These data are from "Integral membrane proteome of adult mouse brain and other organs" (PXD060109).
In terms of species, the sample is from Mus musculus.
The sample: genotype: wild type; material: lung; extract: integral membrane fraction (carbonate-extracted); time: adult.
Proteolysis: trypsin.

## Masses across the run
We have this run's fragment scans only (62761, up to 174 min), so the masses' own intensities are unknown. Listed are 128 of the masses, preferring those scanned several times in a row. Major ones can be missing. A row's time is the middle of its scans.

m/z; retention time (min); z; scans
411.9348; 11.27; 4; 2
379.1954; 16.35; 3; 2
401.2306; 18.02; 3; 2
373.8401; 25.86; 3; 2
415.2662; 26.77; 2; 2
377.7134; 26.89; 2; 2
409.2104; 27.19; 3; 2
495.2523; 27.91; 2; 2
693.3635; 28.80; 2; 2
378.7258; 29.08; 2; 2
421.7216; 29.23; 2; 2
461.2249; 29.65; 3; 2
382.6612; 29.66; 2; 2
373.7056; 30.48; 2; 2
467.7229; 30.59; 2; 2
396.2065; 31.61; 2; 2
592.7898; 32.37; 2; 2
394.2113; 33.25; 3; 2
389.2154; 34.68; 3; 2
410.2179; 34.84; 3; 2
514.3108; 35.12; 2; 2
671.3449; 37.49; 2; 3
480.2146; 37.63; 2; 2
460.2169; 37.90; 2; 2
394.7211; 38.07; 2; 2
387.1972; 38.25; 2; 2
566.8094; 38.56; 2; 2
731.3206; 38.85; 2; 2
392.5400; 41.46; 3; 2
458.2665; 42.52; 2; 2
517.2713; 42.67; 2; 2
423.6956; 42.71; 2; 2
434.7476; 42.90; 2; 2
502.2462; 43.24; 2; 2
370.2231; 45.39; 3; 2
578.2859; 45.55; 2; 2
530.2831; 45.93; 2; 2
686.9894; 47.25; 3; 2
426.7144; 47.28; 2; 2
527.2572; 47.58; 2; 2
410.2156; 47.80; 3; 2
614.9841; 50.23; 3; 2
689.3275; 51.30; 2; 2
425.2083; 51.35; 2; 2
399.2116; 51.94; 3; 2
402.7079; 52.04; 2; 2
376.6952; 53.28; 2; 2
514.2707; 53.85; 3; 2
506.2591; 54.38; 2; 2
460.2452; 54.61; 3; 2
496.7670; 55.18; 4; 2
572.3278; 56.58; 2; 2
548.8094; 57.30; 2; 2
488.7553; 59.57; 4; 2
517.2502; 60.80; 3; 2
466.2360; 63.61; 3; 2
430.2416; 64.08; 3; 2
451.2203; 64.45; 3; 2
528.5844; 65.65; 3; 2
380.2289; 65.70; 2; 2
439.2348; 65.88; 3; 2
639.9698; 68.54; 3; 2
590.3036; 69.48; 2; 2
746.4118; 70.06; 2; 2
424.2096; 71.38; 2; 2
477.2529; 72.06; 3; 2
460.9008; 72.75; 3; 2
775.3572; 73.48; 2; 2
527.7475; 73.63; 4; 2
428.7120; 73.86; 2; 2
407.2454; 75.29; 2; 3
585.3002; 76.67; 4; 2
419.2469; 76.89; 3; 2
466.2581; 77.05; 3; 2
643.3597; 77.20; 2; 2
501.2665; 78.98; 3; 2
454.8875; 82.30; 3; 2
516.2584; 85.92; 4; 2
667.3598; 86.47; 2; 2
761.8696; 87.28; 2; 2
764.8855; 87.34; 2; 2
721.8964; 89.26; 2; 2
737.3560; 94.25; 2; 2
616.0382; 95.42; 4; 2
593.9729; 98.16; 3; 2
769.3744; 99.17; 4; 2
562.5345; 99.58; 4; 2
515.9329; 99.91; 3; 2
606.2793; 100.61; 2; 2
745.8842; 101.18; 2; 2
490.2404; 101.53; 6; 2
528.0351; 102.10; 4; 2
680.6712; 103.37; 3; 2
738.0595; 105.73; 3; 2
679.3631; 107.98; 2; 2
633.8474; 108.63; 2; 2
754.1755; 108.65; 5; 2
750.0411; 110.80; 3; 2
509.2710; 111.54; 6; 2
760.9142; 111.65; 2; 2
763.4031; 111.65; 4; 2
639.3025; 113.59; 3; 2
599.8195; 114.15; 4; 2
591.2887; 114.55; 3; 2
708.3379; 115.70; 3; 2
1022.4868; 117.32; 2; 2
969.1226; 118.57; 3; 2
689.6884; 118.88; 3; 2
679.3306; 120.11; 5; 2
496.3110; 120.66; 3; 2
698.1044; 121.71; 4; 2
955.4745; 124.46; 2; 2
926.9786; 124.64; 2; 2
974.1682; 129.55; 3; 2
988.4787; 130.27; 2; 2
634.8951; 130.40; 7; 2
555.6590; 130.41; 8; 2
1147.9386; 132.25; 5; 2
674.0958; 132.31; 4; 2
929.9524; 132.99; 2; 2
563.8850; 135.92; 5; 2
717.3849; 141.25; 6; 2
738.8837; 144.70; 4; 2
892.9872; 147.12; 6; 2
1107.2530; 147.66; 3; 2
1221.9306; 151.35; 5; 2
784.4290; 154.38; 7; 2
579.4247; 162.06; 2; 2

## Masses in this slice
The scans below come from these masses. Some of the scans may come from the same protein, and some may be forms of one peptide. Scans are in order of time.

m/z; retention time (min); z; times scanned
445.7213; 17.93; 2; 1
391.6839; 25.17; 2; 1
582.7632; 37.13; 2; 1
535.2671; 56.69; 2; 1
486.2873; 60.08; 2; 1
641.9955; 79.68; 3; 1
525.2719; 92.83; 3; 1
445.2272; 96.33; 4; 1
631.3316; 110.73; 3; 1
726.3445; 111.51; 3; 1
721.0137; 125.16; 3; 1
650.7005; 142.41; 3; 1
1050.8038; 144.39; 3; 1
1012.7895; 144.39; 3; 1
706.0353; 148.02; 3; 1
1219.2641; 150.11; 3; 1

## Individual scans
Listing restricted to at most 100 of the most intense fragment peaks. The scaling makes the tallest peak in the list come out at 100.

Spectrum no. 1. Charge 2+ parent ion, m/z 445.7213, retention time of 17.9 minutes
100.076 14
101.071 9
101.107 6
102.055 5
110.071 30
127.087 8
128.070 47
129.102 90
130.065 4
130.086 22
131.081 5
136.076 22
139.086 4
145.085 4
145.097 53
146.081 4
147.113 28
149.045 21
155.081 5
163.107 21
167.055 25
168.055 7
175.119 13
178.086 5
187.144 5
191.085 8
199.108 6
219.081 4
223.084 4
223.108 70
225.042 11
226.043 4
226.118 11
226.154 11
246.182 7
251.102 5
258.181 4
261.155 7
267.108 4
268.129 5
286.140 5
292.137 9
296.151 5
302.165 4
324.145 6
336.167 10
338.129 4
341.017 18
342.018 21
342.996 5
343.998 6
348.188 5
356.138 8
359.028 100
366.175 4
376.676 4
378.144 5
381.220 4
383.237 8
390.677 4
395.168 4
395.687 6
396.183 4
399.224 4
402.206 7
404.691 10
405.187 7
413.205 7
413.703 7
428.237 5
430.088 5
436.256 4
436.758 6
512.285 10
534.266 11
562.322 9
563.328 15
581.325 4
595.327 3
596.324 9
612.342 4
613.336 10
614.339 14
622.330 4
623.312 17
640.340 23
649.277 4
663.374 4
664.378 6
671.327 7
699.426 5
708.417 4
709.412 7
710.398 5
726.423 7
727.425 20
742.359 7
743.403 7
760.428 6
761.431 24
Annotation:
  129.102 y1-18
  223.108 a2
  110.071 Imm-H
  147.113 y1
  640.340 y5
  136.076 Imm-Y
  130.086 y1-17
  623.312 y5-17
  512.285 y4
  101.071 Imm-Q
  383.237 y3
  402.206 y6^2+
  246.182 y2
  101.107 Imm-K
  251.102 b2
  102.055 Imm-E
  622.330 y5-18
  395.168 internal QEH
  366.175 internal EHV
Best match: SYQEHVK
Confidence in the match: 0.99
Alternative assignments: none

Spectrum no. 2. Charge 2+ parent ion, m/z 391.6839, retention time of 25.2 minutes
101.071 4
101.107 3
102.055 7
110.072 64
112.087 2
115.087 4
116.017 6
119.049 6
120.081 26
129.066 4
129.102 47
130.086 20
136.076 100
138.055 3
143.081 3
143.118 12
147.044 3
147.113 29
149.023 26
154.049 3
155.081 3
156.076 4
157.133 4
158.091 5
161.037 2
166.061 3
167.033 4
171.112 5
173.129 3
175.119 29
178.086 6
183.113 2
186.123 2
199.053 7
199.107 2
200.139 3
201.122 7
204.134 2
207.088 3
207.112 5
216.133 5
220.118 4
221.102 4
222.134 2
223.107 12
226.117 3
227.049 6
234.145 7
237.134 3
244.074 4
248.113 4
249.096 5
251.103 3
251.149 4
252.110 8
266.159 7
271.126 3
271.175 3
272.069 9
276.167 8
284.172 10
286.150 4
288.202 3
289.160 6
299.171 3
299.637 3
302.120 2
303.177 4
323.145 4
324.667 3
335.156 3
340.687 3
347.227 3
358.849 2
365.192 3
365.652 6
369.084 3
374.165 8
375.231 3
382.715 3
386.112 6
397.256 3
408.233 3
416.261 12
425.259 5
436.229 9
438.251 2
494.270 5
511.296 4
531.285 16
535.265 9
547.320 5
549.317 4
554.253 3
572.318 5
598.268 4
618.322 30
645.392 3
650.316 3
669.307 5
Annotation:
  110.072 Imm-H
  129.102 y1-18
  147.113 y1
  130.086 y1-17
  284.172 y2
  272.069 b2
  266.159 y2-18
  386.112 b4
  494.270 y5-17
  511.296 y5
  244.074 a2
  101.071 Imm-Q
  397.256 y3
  369.084 b4-17
  101.107 Imm-K
Best match: (pyro)-QC(cam)GGIHK
Confidence in the match: 0.95
Alternative assignments: none

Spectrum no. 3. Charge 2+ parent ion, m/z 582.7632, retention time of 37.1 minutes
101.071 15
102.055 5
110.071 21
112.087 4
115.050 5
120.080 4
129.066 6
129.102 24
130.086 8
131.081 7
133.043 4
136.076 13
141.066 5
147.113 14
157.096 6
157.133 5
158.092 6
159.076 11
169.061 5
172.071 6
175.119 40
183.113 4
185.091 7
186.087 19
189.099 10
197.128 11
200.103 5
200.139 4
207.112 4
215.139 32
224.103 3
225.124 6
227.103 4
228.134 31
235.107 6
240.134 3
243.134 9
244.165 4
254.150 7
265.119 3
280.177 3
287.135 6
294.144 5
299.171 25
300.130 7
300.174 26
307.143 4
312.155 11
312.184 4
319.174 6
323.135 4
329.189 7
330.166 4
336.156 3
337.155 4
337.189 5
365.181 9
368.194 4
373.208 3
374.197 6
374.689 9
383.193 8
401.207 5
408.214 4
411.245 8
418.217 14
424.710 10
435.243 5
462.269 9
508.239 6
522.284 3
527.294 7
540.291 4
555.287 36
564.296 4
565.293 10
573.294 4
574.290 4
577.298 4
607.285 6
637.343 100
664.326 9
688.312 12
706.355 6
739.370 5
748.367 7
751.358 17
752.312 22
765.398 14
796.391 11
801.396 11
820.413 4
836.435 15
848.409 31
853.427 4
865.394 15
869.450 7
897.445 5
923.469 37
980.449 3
Annotation:
  129.102 y1-18
  752.312 y6
  101.071 Imm-Q
  865.394 y7
  147.113 y1
  688.312 y6-64
  801.396 y7-64
  130.086 y1-17
  300.130 b4
  508.239 y4
  172.071 b3
  102.055 Imm-E
  115.050 b2
Best match: GGGQLDEDM(ox)VK
Confidence in the match: 0.90
Alternative assignments: none

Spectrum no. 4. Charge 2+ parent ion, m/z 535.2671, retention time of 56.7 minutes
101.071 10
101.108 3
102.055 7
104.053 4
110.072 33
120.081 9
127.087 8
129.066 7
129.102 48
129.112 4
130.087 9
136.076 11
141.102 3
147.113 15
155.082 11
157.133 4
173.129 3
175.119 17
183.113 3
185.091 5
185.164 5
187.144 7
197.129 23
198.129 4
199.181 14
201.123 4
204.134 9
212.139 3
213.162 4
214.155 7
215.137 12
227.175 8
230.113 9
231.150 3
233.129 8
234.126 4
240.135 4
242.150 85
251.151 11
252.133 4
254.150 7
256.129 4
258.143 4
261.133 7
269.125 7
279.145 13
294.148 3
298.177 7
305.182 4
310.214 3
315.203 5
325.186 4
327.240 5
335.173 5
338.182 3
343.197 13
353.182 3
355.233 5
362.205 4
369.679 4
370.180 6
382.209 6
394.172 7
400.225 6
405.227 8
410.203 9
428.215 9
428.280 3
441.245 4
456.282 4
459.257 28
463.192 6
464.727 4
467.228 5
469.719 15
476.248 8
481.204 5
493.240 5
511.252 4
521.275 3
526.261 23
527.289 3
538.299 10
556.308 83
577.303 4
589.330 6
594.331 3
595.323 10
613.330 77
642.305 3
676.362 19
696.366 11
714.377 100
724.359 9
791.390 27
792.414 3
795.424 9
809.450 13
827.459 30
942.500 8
Annotation:
  110.072 Imm-H
  791.390 y7
  526.261 precursor-18^2+
  676.362 y6
  175.119 y1
  279.145 b2
  251.151 a2
  230.113 y4-17^2+
  476.248 y4
  394.172 b3
  261.133 b2-18
  102.055 Imm-E
  463.192 b4-18
  589.330 y5
  481.204 b4
  464.727 y8^2+
  129.112 Imm-R
Best match: (fo)-LHDSLATER
Confidence in the match: 0.75
Alternative assignments: none

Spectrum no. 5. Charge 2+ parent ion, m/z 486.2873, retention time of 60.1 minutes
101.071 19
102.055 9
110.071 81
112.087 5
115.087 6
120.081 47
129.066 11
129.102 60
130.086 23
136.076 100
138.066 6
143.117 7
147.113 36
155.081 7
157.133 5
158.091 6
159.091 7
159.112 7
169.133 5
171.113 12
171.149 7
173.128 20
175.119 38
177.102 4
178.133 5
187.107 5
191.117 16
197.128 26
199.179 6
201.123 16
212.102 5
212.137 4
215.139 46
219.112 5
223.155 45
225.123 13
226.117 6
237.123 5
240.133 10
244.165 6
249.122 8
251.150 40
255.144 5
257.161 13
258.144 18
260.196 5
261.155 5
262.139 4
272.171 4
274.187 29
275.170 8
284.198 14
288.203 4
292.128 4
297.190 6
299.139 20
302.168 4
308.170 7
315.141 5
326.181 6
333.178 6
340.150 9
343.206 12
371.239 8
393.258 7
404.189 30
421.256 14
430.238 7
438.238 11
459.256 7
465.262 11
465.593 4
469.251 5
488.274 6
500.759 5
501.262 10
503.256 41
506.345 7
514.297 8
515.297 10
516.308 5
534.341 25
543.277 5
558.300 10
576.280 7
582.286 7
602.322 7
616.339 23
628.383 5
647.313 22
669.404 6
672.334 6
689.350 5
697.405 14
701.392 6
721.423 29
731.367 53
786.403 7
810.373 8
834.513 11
Annotation:
  136.076 Imm-Y
  110.071 Imm-H
  129.102 y1-18
  223.155 a2
  251.150 b2
  147.113 y1
  721.423 y6
  534.341 b5
  130.086 y1-17
  101.071 Imm-Q
  258.144 y2-17
  421.256 b4
  284.198 internal LGL
  697.405 b6
  257.161 y2-18
  834.513 y7
  438.238 y3
  275.170 y2
  393.258 a4
  506.345 a5
  308.170 b3
  669.404 a6
Best match: HLGLLYQK
Confidence in the match: 0.99
Alternative assignments: none
Probably co-isolated: YYAGWADK (2+), giving y2 262.139, y3 333.178, y5 576.280, y6 647.313, y7 810.373

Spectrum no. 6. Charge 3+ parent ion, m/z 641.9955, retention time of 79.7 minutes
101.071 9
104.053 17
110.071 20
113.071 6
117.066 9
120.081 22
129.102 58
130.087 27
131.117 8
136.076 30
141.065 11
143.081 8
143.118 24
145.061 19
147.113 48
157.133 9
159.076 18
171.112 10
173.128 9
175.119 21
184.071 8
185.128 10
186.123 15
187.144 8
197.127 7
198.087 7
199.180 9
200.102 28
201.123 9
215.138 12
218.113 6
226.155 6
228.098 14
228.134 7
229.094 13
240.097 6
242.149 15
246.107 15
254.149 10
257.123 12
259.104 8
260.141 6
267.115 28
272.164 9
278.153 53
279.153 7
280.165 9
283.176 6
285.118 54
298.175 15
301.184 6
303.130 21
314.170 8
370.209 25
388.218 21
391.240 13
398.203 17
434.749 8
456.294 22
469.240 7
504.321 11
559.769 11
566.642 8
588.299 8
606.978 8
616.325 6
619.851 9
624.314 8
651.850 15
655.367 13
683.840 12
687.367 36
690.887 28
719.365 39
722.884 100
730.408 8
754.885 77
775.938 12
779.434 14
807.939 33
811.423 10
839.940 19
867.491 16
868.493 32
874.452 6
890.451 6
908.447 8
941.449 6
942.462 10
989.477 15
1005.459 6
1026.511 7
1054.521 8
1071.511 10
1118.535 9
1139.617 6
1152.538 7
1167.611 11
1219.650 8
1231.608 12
Annotation:
  722.884 y13-64^2+
  754.885 y13^2+
  129.102 y1-18
  285.118 b4-18
  278.153 y2
  147.113 y1
  719.365 y12^2+
  687.367 y12-64^2+
  807.939 y15-64^2+
  130.087 y1-17
  303.130 b4
  145.061 b2
  839.940 y15^2+
  104.053 Imm-M
  398.203 b5-18
  242.149 internal GIA
  651.850 y11-64^2+
  246.107 b3
  228.098 b3-18
  391.240 y3
  683.840 y11^2+
  504.321 y4
  811.423 y14^2+
  117.066 a2
  1219.650 y10
  730.408 y6
  469.240 b6-18
  260.141 y2-18
  890.451 y16^2+
  218.113 a3
Best match: SGTGIAAM(ox)SVM(ox)RPELIMK
Confidence in the match: 0.99
Alternative assignments: none

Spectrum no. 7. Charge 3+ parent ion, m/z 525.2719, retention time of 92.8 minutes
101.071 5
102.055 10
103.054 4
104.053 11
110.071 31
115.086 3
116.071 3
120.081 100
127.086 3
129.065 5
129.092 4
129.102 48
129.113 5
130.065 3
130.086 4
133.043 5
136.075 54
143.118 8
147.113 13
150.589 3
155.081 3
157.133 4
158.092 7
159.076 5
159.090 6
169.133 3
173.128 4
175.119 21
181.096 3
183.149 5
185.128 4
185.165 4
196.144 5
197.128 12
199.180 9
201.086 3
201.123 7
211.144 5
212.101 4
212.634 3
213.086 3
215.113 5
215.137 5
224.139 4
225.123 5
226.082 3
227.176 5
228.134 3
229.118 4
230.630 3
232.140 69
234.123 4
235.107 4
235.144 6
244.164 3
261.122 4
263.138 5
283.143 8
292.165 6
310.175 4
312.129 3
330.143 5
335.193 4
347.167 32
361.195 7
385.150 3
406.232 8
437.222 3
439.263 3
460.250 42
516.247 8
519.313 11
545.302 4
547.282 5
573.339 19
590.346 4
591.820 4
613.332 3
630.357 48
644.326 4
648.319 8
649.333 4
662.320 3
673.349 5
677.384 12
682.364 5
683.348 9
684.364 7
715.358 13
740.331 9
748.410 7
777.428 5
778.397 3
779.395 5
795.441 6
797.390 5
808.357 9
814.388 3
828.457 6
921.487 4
Annotation:
  120.081 Imm-F
  232.140 y2
  136.075 Imm-Y
  630.357 y6
  460.250 y4
  347.167 y3
  175.119 y1
  573.339 y5
  102.055 Imm-E
  199.180 internal LI-28
  158.092 y1-17
  201.123 internal VE-28
  292.165 b2
  235.144 internal YV-28
  129.113 Imm-R
  227.176 internal LI
  215.113 y2-17
  330.143 y3-17
  797.390 b6
  263.138 internal YV
  777.428 y7
  229.118 internal VE
  230.630 y4^2+
  437.222 b3-18
  613.332 y6-17
Best match: YKYVENFGLIDGR
Confidence in the match: 0.99
Alternative assignments: none

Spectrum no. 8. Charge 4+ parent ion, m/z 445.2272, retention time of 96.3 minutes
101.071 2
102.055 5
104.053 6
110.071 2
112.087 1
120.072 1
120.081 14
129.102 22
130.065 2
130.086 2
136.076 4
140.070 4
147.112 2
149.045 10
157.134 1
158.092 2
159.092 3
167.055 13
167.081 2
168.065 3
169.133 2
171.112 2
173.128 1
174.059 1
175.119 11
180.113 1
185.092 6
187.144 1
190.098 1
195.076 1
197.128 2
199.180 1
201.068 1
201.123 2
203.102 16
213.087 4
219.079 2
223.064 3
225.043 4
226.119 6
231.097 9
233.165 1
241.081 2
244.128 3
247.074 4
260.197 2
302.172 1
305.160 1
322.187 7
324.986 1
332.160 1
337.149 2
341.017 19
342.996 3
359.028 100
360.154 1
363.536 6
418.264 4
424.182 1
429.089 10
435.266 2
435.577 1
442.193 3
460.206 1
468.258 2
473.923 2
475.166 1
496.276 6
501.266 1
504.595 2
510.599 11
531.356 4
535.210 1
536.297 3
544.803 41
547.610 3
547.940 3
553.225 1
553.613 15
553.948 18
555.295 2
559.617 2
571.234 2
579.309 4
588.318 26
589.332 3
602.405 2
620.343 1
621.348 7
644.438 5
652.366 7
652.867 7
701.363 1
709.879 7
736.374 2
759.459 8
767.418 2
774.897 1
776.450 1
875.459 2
Annotation:
  544.803 y8^2+
  588.318 y9^2+
  203.102 a2
  120.081 Imm-F
  175.119 y1
  231.097 b2
  621.348 y4
  652.867 y10^2+ isotope
  709.879 y11^2+
  322.187 y2
  652.366 y10^2+
  496.276 y7^2+
  363.536 y8^3+
  102.055 Imm-E
  579.309 y9-18^2+
  213.087 b2-18
  159.092 Imm-W
  736.374 y5
  158.092 y1-17
  468.258 internal PVRD
  875.459 y6-17
  559.617 y13^3+
  767.418 internal PVRDWL
  305.160 y2-17
  112.087 Imm-R-17
  701.363 y11-17^2+
  475.166 b4
  460.206 internal EDKS
Best match: TEEDKSPVRDWLFR
Confidence in the match: 0.99
Alternative assignments: none

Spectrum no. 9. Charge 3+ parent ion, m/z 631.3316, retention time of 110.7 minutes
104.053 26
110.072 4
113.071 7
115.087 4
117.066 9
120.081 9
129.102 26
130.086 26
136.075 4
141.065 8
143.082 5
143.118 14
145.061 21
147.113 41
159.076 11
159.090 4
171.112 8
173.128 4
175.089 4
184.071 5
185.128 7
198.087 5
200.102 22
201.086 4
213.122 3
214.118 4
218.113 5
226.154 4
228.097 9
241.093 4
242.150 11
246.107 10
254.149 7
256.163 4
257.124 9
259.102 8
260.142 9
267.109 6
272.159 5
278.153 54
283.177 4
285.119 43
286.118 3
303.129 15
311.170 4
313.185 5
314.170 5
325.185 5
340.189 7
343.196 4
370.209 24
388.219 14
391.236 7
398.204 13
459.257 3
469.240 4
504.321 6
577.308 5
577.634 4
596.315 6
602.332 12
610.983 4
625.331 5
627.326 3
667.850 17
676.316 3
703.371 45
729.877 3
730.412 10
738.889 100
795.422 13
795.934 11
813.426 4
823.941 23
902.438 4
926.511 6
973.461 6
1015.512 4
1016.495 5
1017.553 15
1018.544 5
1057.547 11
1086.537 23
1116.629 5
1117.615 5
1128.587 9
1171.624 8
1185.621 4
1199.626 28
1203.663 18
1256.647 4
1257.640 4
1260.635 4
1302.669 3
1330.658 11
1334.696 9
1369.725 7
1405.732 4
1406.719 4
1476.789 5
Relative to scan 6, this peptide measures about 31.99 Da lighter. Shared peaks include that scan's b2, b3, b4, y1, y2, y3, y4 and y6. Shifted by that mass, divided by the ion's charge: scan 6's y11^2+ to 667.850, y12^2+ to 703.371, y13^2+ to 738.889, y15^2+ to 823.941.
Annotation:
  738.889 y13^2+
  278.153 y2
  703.371 y12^2+
  285.119 b4-18
  147.113 y1
  129.102 y1-18
  104.053 Imm-M
  130.086 y1-17
  823.941 y15^2+
  145.061 b2
  1203.663 y10
  667.850 y11^2+
  303.129 b4
  1017.553 y8
  143.118 internal GI-28
  398.204 b5-18
  602.332 y10^2+
  242.150 internal GIA
  159.076 internal GT
  246.107 b3
  730.412 y6
  117.066 a2
  1334.696 y11
  228.097 b3-18
  260.142 y2-18
  171.112 internal GI
  141.065 internal GT-18
  254.149 internal TGI-18
  340.189 internal PEL
  391.236 y3
  185.128 internal IA
  504.321 y4
  1116.629 y9
  272.159 internal TGI
  313.185 internal GIAA
  143.082 internal AA
  218.113 a3
  625.331 precursor-18^3+
  469.240 b6-18
  115.087 internal AA-28
  256.163 internal IAA
  343.196 internal TGIA
  1405.732 y12
  729.877 y13-18^2+
Best match: SGTGIAAMSVMRPELIMK
Confidence in the match: 0.99
Alternative assignments: none

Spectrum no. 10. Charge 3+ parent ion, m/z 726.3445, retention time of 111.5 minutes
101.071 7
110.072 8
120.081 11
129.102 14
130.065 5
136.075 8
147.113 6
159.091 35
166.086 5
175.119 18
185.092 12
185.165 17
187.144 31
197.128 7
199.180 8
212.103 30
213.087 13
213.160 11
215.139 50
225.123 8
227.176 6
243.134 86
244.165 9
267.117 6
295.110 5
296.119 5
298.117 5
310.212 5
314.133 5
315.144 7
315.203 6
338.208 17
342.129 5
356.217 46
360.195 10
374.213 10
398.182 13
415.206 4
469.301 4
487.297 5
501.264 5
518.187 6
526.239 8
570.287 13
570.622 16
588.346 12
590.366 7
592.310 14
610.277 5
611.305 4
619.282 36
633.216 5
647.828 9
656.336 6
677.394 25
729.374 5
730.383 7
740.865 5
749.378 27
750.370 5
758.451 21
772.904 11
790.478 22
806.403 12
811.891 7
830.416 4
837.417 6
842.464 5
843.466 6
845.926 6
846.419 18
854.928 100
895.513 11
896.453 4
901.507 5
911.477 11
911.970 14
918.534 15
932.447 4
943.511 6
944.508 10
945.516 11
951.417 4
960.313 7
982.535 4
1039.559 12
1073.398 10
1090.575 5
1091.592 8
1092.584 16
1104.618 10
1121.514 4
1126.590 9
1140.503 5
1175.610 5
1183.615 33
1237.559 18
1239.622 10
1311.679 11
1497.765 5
Annotation:
  159.091 Imm-W
  677.394 y6
  790.478 y7
  175.119 y1
  918.534 y8
  213.087 b2
  185.092 a2
  772.904 y13^2+
  1104.618 y9
  1073.398 b10
  960.313 b9
  101.071 Imm-Q
  590.366 y5
  518.187 b5
  633.216 b6
  314.133 b3
  296.119 b3-18
  901.507 y8-17
  830.416 y14^2+
  932.447 y16^2+
Best match: DPTGM(ox)DPDDIWQLSSSLKR
Confidence in the match: 0.99
Alternative assignments: none
Probably co-isolated: IVM(ox)FTIDIGEAPK (2+), giving y1 147.113, b2 213.160, y2 244.165, y3 315.203, b3 360.195, y5 501.264, y7 729.374, y8 842.464, y9 943.511, y10 1090.575

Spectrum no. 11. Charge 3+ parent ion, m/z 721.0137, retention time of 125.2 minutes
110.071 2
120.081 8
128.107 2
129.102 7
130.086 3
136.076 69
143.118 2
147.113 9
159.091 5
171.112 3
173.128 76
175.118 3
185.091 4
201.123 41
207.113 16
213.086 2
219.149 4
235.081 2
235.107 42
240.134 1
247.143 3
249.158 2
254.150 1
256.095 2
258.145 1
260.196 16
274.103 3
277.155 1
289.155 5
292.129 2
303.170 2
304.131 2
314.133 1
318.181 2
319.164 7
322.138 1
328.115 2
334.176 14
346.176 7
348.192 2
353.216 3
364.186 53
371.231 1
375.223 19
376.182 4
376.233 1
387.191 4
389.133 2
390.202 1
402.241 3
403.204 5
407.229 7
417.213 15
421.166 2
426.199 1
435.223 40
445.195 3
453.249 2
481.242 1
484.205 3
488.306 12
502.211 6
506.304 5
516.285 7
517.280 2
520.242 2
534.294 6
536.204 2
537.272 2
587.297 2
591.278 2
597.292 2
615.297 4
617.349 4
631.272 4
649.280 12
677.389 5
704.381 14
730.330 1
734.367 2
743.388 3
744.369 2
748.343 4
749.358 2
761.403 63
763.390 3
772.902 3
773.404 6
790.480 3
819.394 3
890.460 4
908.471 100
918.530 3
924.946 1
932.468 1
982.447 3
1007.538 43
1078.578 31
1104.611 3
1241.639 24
Compared with scan 10, the neutral mass is about 15.99 Da lighter. Recurring here: scan 10's b2, b3, y1, y6, y7, y8, y9 and y13^2+.
Annotation:
  773.404 y13^2+ isotope
  159.091 Imm-W
  677.389 y6
  185.091 a2
  772.902 y13^2+
  790.480 y7
  175.118 y1
  1104.611 y9
  918.530 y8
  213.086 b2
  314.133 b3
Best match: DPTGMDPDDIWQLSSSLKR
Confidence in the match: 0.90
Alternative assignments: none
Probably co-isolated: SIYAVFGSEIDLK (2+), giving y1 147.113, b2 201.123, y2 260.196, b3 364.186, y3 375.223, b4 435.223, y4 488.306, y5 617.349, y6 704.381, y7 761.403, y8 908.471, y9 1007.538, y10 1078.578, y11 1241.639

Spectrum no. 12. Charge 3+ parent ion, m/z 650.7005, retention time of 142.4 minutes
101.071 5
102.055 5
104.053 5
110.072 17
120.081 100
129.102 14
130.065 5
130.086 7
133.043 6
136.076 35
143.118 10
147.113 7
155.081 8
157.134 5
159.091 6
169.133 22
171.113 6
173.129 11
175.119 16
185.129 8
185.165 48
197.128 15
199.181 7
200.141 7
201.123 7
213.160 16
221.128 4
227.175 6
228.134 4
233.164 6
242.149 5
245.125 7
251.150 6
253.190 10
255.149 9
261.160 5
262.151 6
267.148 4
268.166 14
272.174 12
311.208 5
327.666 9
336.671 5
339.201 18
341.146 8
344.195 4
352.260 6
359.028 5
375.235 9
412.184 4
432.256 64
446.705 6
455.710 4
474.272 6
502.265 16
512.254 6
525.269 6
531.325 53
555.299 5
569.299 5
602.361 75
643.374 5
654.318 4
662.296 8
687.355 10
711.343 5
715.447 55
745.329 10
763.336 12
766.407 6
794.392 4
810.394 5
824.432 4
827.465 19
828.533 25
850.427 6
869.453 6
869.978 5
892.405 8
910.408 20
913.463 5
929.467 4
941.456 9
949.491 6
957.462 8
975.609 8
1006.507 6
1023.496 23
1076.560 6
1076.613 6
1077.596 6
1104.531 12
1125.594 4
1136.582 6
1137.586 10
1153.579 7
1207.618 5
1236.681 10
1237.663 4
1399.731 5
Annotation:
  120.081 Imm-F
  602.361 y6
  432.256 y4
  715.447 y7
  531.325 y5
  185.165 a2
  136.076 Imm-Y
  828.533 y8
  339.201 internal PGLA
  213.160 b2
  502.265 internal PGLAY
  175.119 y1
  268.166 internal IPG
  173.129 internal LS-28
  143.118 internal GL-28
  1236.681 y11
  375.235 y3
  155.081 internal PG
  662.296 internal PGLAYC(cam)
  185.129 internal LA
  245.125 y2-17
  201.123 internal LS
  199.181 internal LL-28
  262.151 y2
  233.164 internal FL-28
  133.043 Imm-C(cam)
  171.113 internal GL
  227.175 internal LL
  157.134 internal LA-28
  242.149 internal GLA
  1399.731 y12
  261.160 internal FL
  228.134 internal AVG
Best match: VIPGLAYC(cam)TFLLAVGLSR
Confidence in the match: 0.99
Alternative assignments: none
Probably co-isolated: WLPAGDALLQMITIHLPSPVTAQK (4+), giving y1 147.113, y6 643.374, b7 711.343, b8 824.432, y8 827.465

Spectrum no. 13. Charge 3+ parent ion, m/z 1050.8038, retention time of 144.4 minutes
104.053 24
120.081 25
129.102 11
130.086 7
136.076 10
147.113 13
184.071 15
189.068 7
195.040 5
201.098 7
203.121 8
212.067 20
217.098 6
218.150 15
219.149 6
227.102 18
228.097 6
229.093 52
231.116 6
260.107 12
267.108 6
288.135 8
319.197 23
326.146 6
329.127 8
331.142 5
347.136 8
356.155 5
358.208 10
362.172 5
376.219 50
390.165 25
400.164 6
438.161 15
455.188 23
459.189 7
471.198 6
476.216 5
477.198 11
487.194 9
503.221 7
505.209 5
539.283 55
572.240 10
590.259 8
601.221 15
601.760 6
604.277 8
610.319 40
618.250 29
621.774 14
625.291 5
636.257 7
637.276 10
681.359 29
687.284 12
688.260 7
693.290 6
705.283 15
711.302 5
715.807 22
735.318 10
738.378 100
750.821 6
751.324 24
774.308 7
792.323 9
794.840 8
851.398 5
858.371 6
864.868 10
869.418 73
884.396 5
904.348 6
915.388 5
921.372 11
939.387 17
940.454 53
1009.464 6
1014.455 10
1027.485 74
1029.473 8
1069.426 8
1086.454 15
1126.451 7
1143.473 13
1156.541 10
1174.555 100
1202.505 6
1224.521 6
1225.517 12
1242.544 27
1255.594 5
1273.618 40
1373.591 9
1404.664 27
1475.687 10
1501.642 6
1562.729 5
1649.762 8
Annotation:
  738.378 y8
  1174.555 y12
  1027.485 y11
  869.418 y9
  539.283 y5
  940.454 y10
  229.093 b2
  376.219 y4
  610.319 y6
  1273.618 y13
  618.250 b5
  681.359 y7
  1404.664 y14
  1242.544 b11
  390.165 internal PEY
  120.081 Imm-F
  104.053 Imm-M
  319.197 y3
  455.188 b4
  212.067 b2-17
  227.102 internal PE
  939.387 b8
  705.283 b6
  601.221 b5-17
  1086.454 b9
  438.161 b4-17
  218.150 y2
  1143.473 b10
  147.113 y1
  1225.517 b11-17
  260.107 internal MGA
  477.198 internal PEYS
  921.372 b8-18
  129.102 y1-18
  136.076 Imm-Y
  1156.541 y12-18
  358.208 y4-18
  792.323 b7
  1373.591 b12
  347.136 internal MGAS
  1649.762 y17
  1069.426 b9-17
  203.121 internal VM-28
  288.135 internal GVM
  590.259 a5
  201.098 a2
  1126.451 b10-17
  130.086 y1-17
  189.068 internal MG
  774.308 b7-18
  688.260 b6-17
  1224.521 b11-18
  326.146 b3
  1501.642 b14
  231.116 internal VM
  711.302 internal PEYSSF
  331.142 internal AMGA
  1562.729 y16
Best match: NNPEYSSFFGVMGASSAMVFSAMGAAYGTAK
Confidence in the match: 0.99
Alternative assignments: none

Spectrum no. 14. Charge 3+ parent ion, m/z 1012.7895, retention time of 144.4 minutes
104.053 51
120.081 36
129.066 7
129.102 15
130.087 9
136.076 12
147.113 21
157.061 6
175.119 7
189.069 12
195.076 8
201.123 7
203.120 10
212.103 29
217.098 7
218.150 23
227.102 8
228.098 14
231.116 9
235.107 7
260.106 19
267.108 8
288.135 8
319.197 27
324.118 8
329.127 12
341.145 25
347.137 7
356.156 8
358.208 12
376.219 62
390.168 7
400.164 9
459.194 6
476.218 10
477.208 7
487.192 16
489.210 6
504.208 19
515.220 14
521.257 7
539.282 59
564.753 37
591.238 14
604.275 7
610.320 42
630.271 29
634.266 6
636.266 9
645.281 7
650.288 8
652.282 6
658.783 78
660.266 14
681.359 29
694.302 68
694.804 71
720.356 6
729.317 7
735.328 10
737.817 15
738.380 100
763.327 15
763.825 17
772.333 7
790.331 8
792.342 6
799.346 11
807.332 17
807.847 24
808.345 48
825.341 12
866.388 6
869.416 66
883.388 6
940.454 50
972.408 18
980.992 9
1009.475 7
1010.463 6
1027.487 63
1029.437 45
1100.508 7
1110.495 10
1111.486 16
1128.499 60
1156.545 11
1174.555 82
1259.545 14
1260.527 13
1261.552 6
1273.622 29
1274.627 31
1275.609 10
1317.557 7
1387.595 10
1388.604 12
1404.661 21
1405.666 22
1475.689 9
Compared with scan 13, the neutral mass is about 114.04 Da lighter. Recurring here: scan 13's y7, y8, y9, y10, y11, y12, y13 and y14. Shifted by that mass: scan 13's b3 to 212.103 (b2 here), b4 to 341.145 (b3 here), b5 to 504.208 (b4 here), b6 to 591.238 (b5 here), b8 to 825.341 (b7 here).
Annotation:
  738.380 y8
  1174.555 y12
  869.416 y9
  1027.487 y11
  376.219 y4
  1128.499 b10
  539.282 y5
  104.053 Imm-M
  940.454 y10
  1029.437 b9
  610.320 y6
  120.081 Imm-F
  1274.627 y13 isotope
  212.103 b2
  681.359 y7
  1273.622 y13
  319.197 y3
  341.145 b3
  218.150 y2
  1405.666 y14 isotope
  147.113 y1
  1404.661 y14
  260.106 internal MGA
  504.208 b4
  972.408 b8
  807.332 b7-18
  129.102 y1-18
  660.266 b6-18
  591.238 b5
  1259.545 b11
  825.341 b7
  136.076 Imm-Y
  358.208 y4-18
  189.069 internal MG
  1388.604 b13 isotope
  1156.545 y12-18
  1110.495 b10-18
  1387.595 b13
  203.120 internal VM-28
  1475.689 y15
  130.087 y1-17
  231.116 internal VM
  227.102 internal PE
  288.135 internal GVM
  195.076 b2-17
  324.118 b3-17
  235.107 internal SF
  201.123 y2-17
  347.137 internal MGAS
  390.168 internal PEY
  1100.508 a10
  217.098 internal SF-18
  129.066 internal GA
  1009.475 y11-18
  1010.463 y11-17
Best match: NPEYSSFFGVMGASSAMVFSAMGAAYGTAK
Confidence in the match: 0.90
Alternative assignments: PNEYSSFFGVMGASSAMVFSAMGAAYGTAK, 0.05
Two adjacent residues could be the other way round.

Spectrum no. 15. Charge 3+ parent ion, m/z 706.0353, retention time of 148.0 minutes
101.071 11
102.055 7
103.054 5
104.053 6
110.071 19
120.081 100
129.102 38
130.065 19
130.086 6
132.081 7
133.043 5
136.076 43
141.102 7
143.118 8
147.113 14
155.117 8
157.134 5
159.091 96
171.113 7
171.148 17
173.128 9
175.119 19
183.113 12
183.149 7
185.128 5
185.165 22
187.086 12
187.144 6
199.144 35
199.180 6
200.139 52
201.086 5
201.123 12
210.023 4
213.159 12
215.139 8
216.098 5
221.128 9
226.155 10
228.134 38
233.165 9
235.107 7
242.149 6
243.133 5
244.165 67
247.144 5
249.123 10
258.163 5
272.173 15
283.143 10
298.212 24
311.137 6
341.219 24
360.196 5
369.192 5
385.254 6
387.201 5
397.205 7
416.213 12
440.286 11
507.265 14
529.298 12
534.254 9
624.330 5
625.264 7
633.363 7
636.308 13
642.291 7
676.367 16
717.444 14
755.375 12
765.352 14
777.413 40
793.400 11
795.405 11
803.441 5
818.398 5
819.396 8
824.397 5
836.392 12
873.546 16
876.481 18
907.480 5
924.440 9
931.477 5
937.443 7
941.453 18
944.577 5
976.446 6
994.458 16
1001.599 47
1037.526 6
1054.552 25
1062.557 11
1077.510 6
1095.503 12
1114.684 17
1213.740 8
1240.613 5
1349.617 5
Annotation:
  120.081 Imm-F
  159.091 Imm-W
  244.165 y2
  777.413 y7
  129.102 y1-18
  941.453 b8
  876.481 y8
  676.367 y6
  147.113 y1
  755.375 b7
  416.213 y4
  529.298 y5
  1062.557 y9
  226.155 y2-18
  397.205 internal PGLE
  102.055 Imm-E
  183.149 a2
  642.291 internal PGLENM
  130.086 y1-17
  104.053 Imm-M
  624.330 b6
  369.192 internal WVT-18
  387.201 internal WVT
  1240.613 b10
Best match: LPGLENMWLWVTFLGDPK
Confidence in the match: 0.99
Alternative assignments: none

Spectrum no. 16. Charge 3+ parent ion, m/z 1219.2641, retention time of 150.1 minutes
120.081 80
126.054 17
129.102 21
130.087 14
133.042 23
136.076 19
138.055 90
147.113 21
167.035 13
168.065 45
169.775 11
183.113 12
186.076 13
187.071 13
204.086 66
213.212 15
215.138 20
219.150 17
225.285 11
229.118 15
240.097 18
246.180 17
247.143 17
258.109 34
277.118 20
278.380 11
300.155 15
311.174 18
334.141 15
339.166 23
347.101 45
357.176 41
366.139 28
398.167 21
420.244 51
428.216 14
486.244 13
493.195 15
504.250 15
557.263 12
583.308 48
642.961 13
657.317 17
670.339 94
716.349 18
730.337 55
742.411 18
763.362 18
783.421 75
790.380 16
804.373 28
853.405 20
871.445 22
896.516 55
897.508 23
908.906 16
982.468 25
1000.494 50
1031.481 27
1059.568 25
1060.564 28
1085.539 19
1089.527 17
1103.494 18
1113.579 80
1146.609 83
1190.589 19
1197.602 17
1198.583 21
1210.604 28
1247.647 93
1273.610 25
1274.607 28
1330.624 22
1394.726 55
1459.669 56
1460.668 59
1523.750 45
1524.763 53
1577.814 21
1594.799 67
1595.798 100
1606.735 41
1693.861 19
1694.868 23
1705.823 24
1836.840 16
Annotation:
  1595.798 y14 isotope
  670.339 y6
  1247.647 y11
  1146.609 y10
  120.081 Imm-F
  1113.579 b9
  783.421 y7
  1594.799 y14
  1460.668 b12 isotope
  1459.669 b12
  1394.726 y12
  896.516 y8
  730.337 b12^2+
  1524.763 y13 isotope
  420.244 y4
  1000.494 b8
  583.308 y5
  1523.750 y13
  347.101 internal C(cam)GE
  1606.735 b13
  357.176 internal VEQ
  258.109 internal EQ
  1060.564 y9 isotope
  1274.607 b10 isotope
  1031.481 b17^2+
  982.468 b8-18
  1273.610 b10
  1059.568 y9
  1705.823 b14
  339.166 internal VEQ-18
  1694.868 y15 isotope
  133.042 Imm-C(cam)
  1330.624 b11
  871.445 b7
  129.102 y1-18
  147.113 y1
  277.118 internal EF
  215.138 a2
  853.405 b14^2+
  1693.861 y15
  136.076 Imm-Y
  742.411 b6
  240.097 internal EQ-18
  246.180 y2
  247.143 internal FV
  219.150 internal FV-28
  300.155 internal VAE
  334.141 internal GEF
  229.118 internal VE
  130.087 y1-17
  187.071 internal GE
Best match: LETLREEELC(cam)GEFVEQVAEFTSYILSYSSVK
Confidence in the match: 0.99
Alternative assignments: none

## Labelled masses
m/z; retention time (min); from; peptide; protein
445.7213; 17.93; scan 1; SYQEHVK; Gbp2
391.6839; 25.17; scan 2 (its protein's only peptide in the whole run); (pyro)-QC(cam)GGIHK; unknown (rests on one peptide)
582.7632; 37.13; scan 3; GGGQLDEDM(ox)VK; Msln
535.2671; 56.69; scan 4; (fo)-LHDSLATER (uncertain); Spcs2, if the peptide is right
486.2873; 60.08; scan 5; HLGLLYQK; Msln
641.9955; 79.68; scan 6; SGTGIAAM(ox)SVM(ox)RPELIMK; Atp6v0c
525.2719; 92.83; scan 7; YKYVENFGLIDGR; Spcs2
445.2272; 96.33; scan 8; TEEDKSPVRDWLFR; Msln
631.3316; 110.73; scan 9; SGTGIAAMSVMRPELIMK; Atp6v0c
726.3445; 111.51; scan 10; DPTGM(ox)DPDDIWQLSSSLKR; Spcs2
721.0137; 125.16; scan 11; DPTGMDPDDIWQLSSSLKR; Spcs2
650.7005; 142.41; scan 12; VIPGLAYC(cam)TFLLAVGLSR; G6pc3
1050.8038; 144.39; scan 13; NNPEYSSFFGVMGASSAMVFSAMGAAYGTAK; Atp6v0c
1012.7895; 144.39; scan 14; NPEYSSFFGVMGASSAMVFSAMGAAYGTAK; Atp6v0c
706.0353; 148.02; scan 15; LPGLENMWLWVTFLGDPK; G6pc3
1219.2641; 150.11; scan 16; LETLREEELC(cam)GEFVEQVAEFTSYILSYSSVK; Gbp2

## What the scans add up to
- Scans 1 and 16: 2 peptides of Guanylate-binding protein 2 (Gbp2, Q9Z0E6). These scans cover residues 248-278 and 521-527 of its 589 residues.
- Scans 3, 5 and 8: 3 peptides of Mesothelin (Msln, Q61468). These scans cover residues 423-433, 474-481 and 554-567 of its 625 residues.
- Scans 6, 9, 13 and 14: 3 peptides of V-type proton ATPase 16 kDa proteolipid subunit c (Atp6v0c, P63082). These scans cover residues 6-54 of its 155 residues.
- Scans 7, 10 and 11: 2 peptides of Signal peptidase complex subunit 2 (Spcs2, Q9CYN2). These scans cover residues 72-84 and 147-165 of its 226 residues. Scan 4 may belong here too.
- Scans 12 and 15: 2 peptides of Glucose-6-phosphatase 3 (G6pc3, Q6NSQ9). These scans cover residues 19-36 and 144-161 of its 346 residues.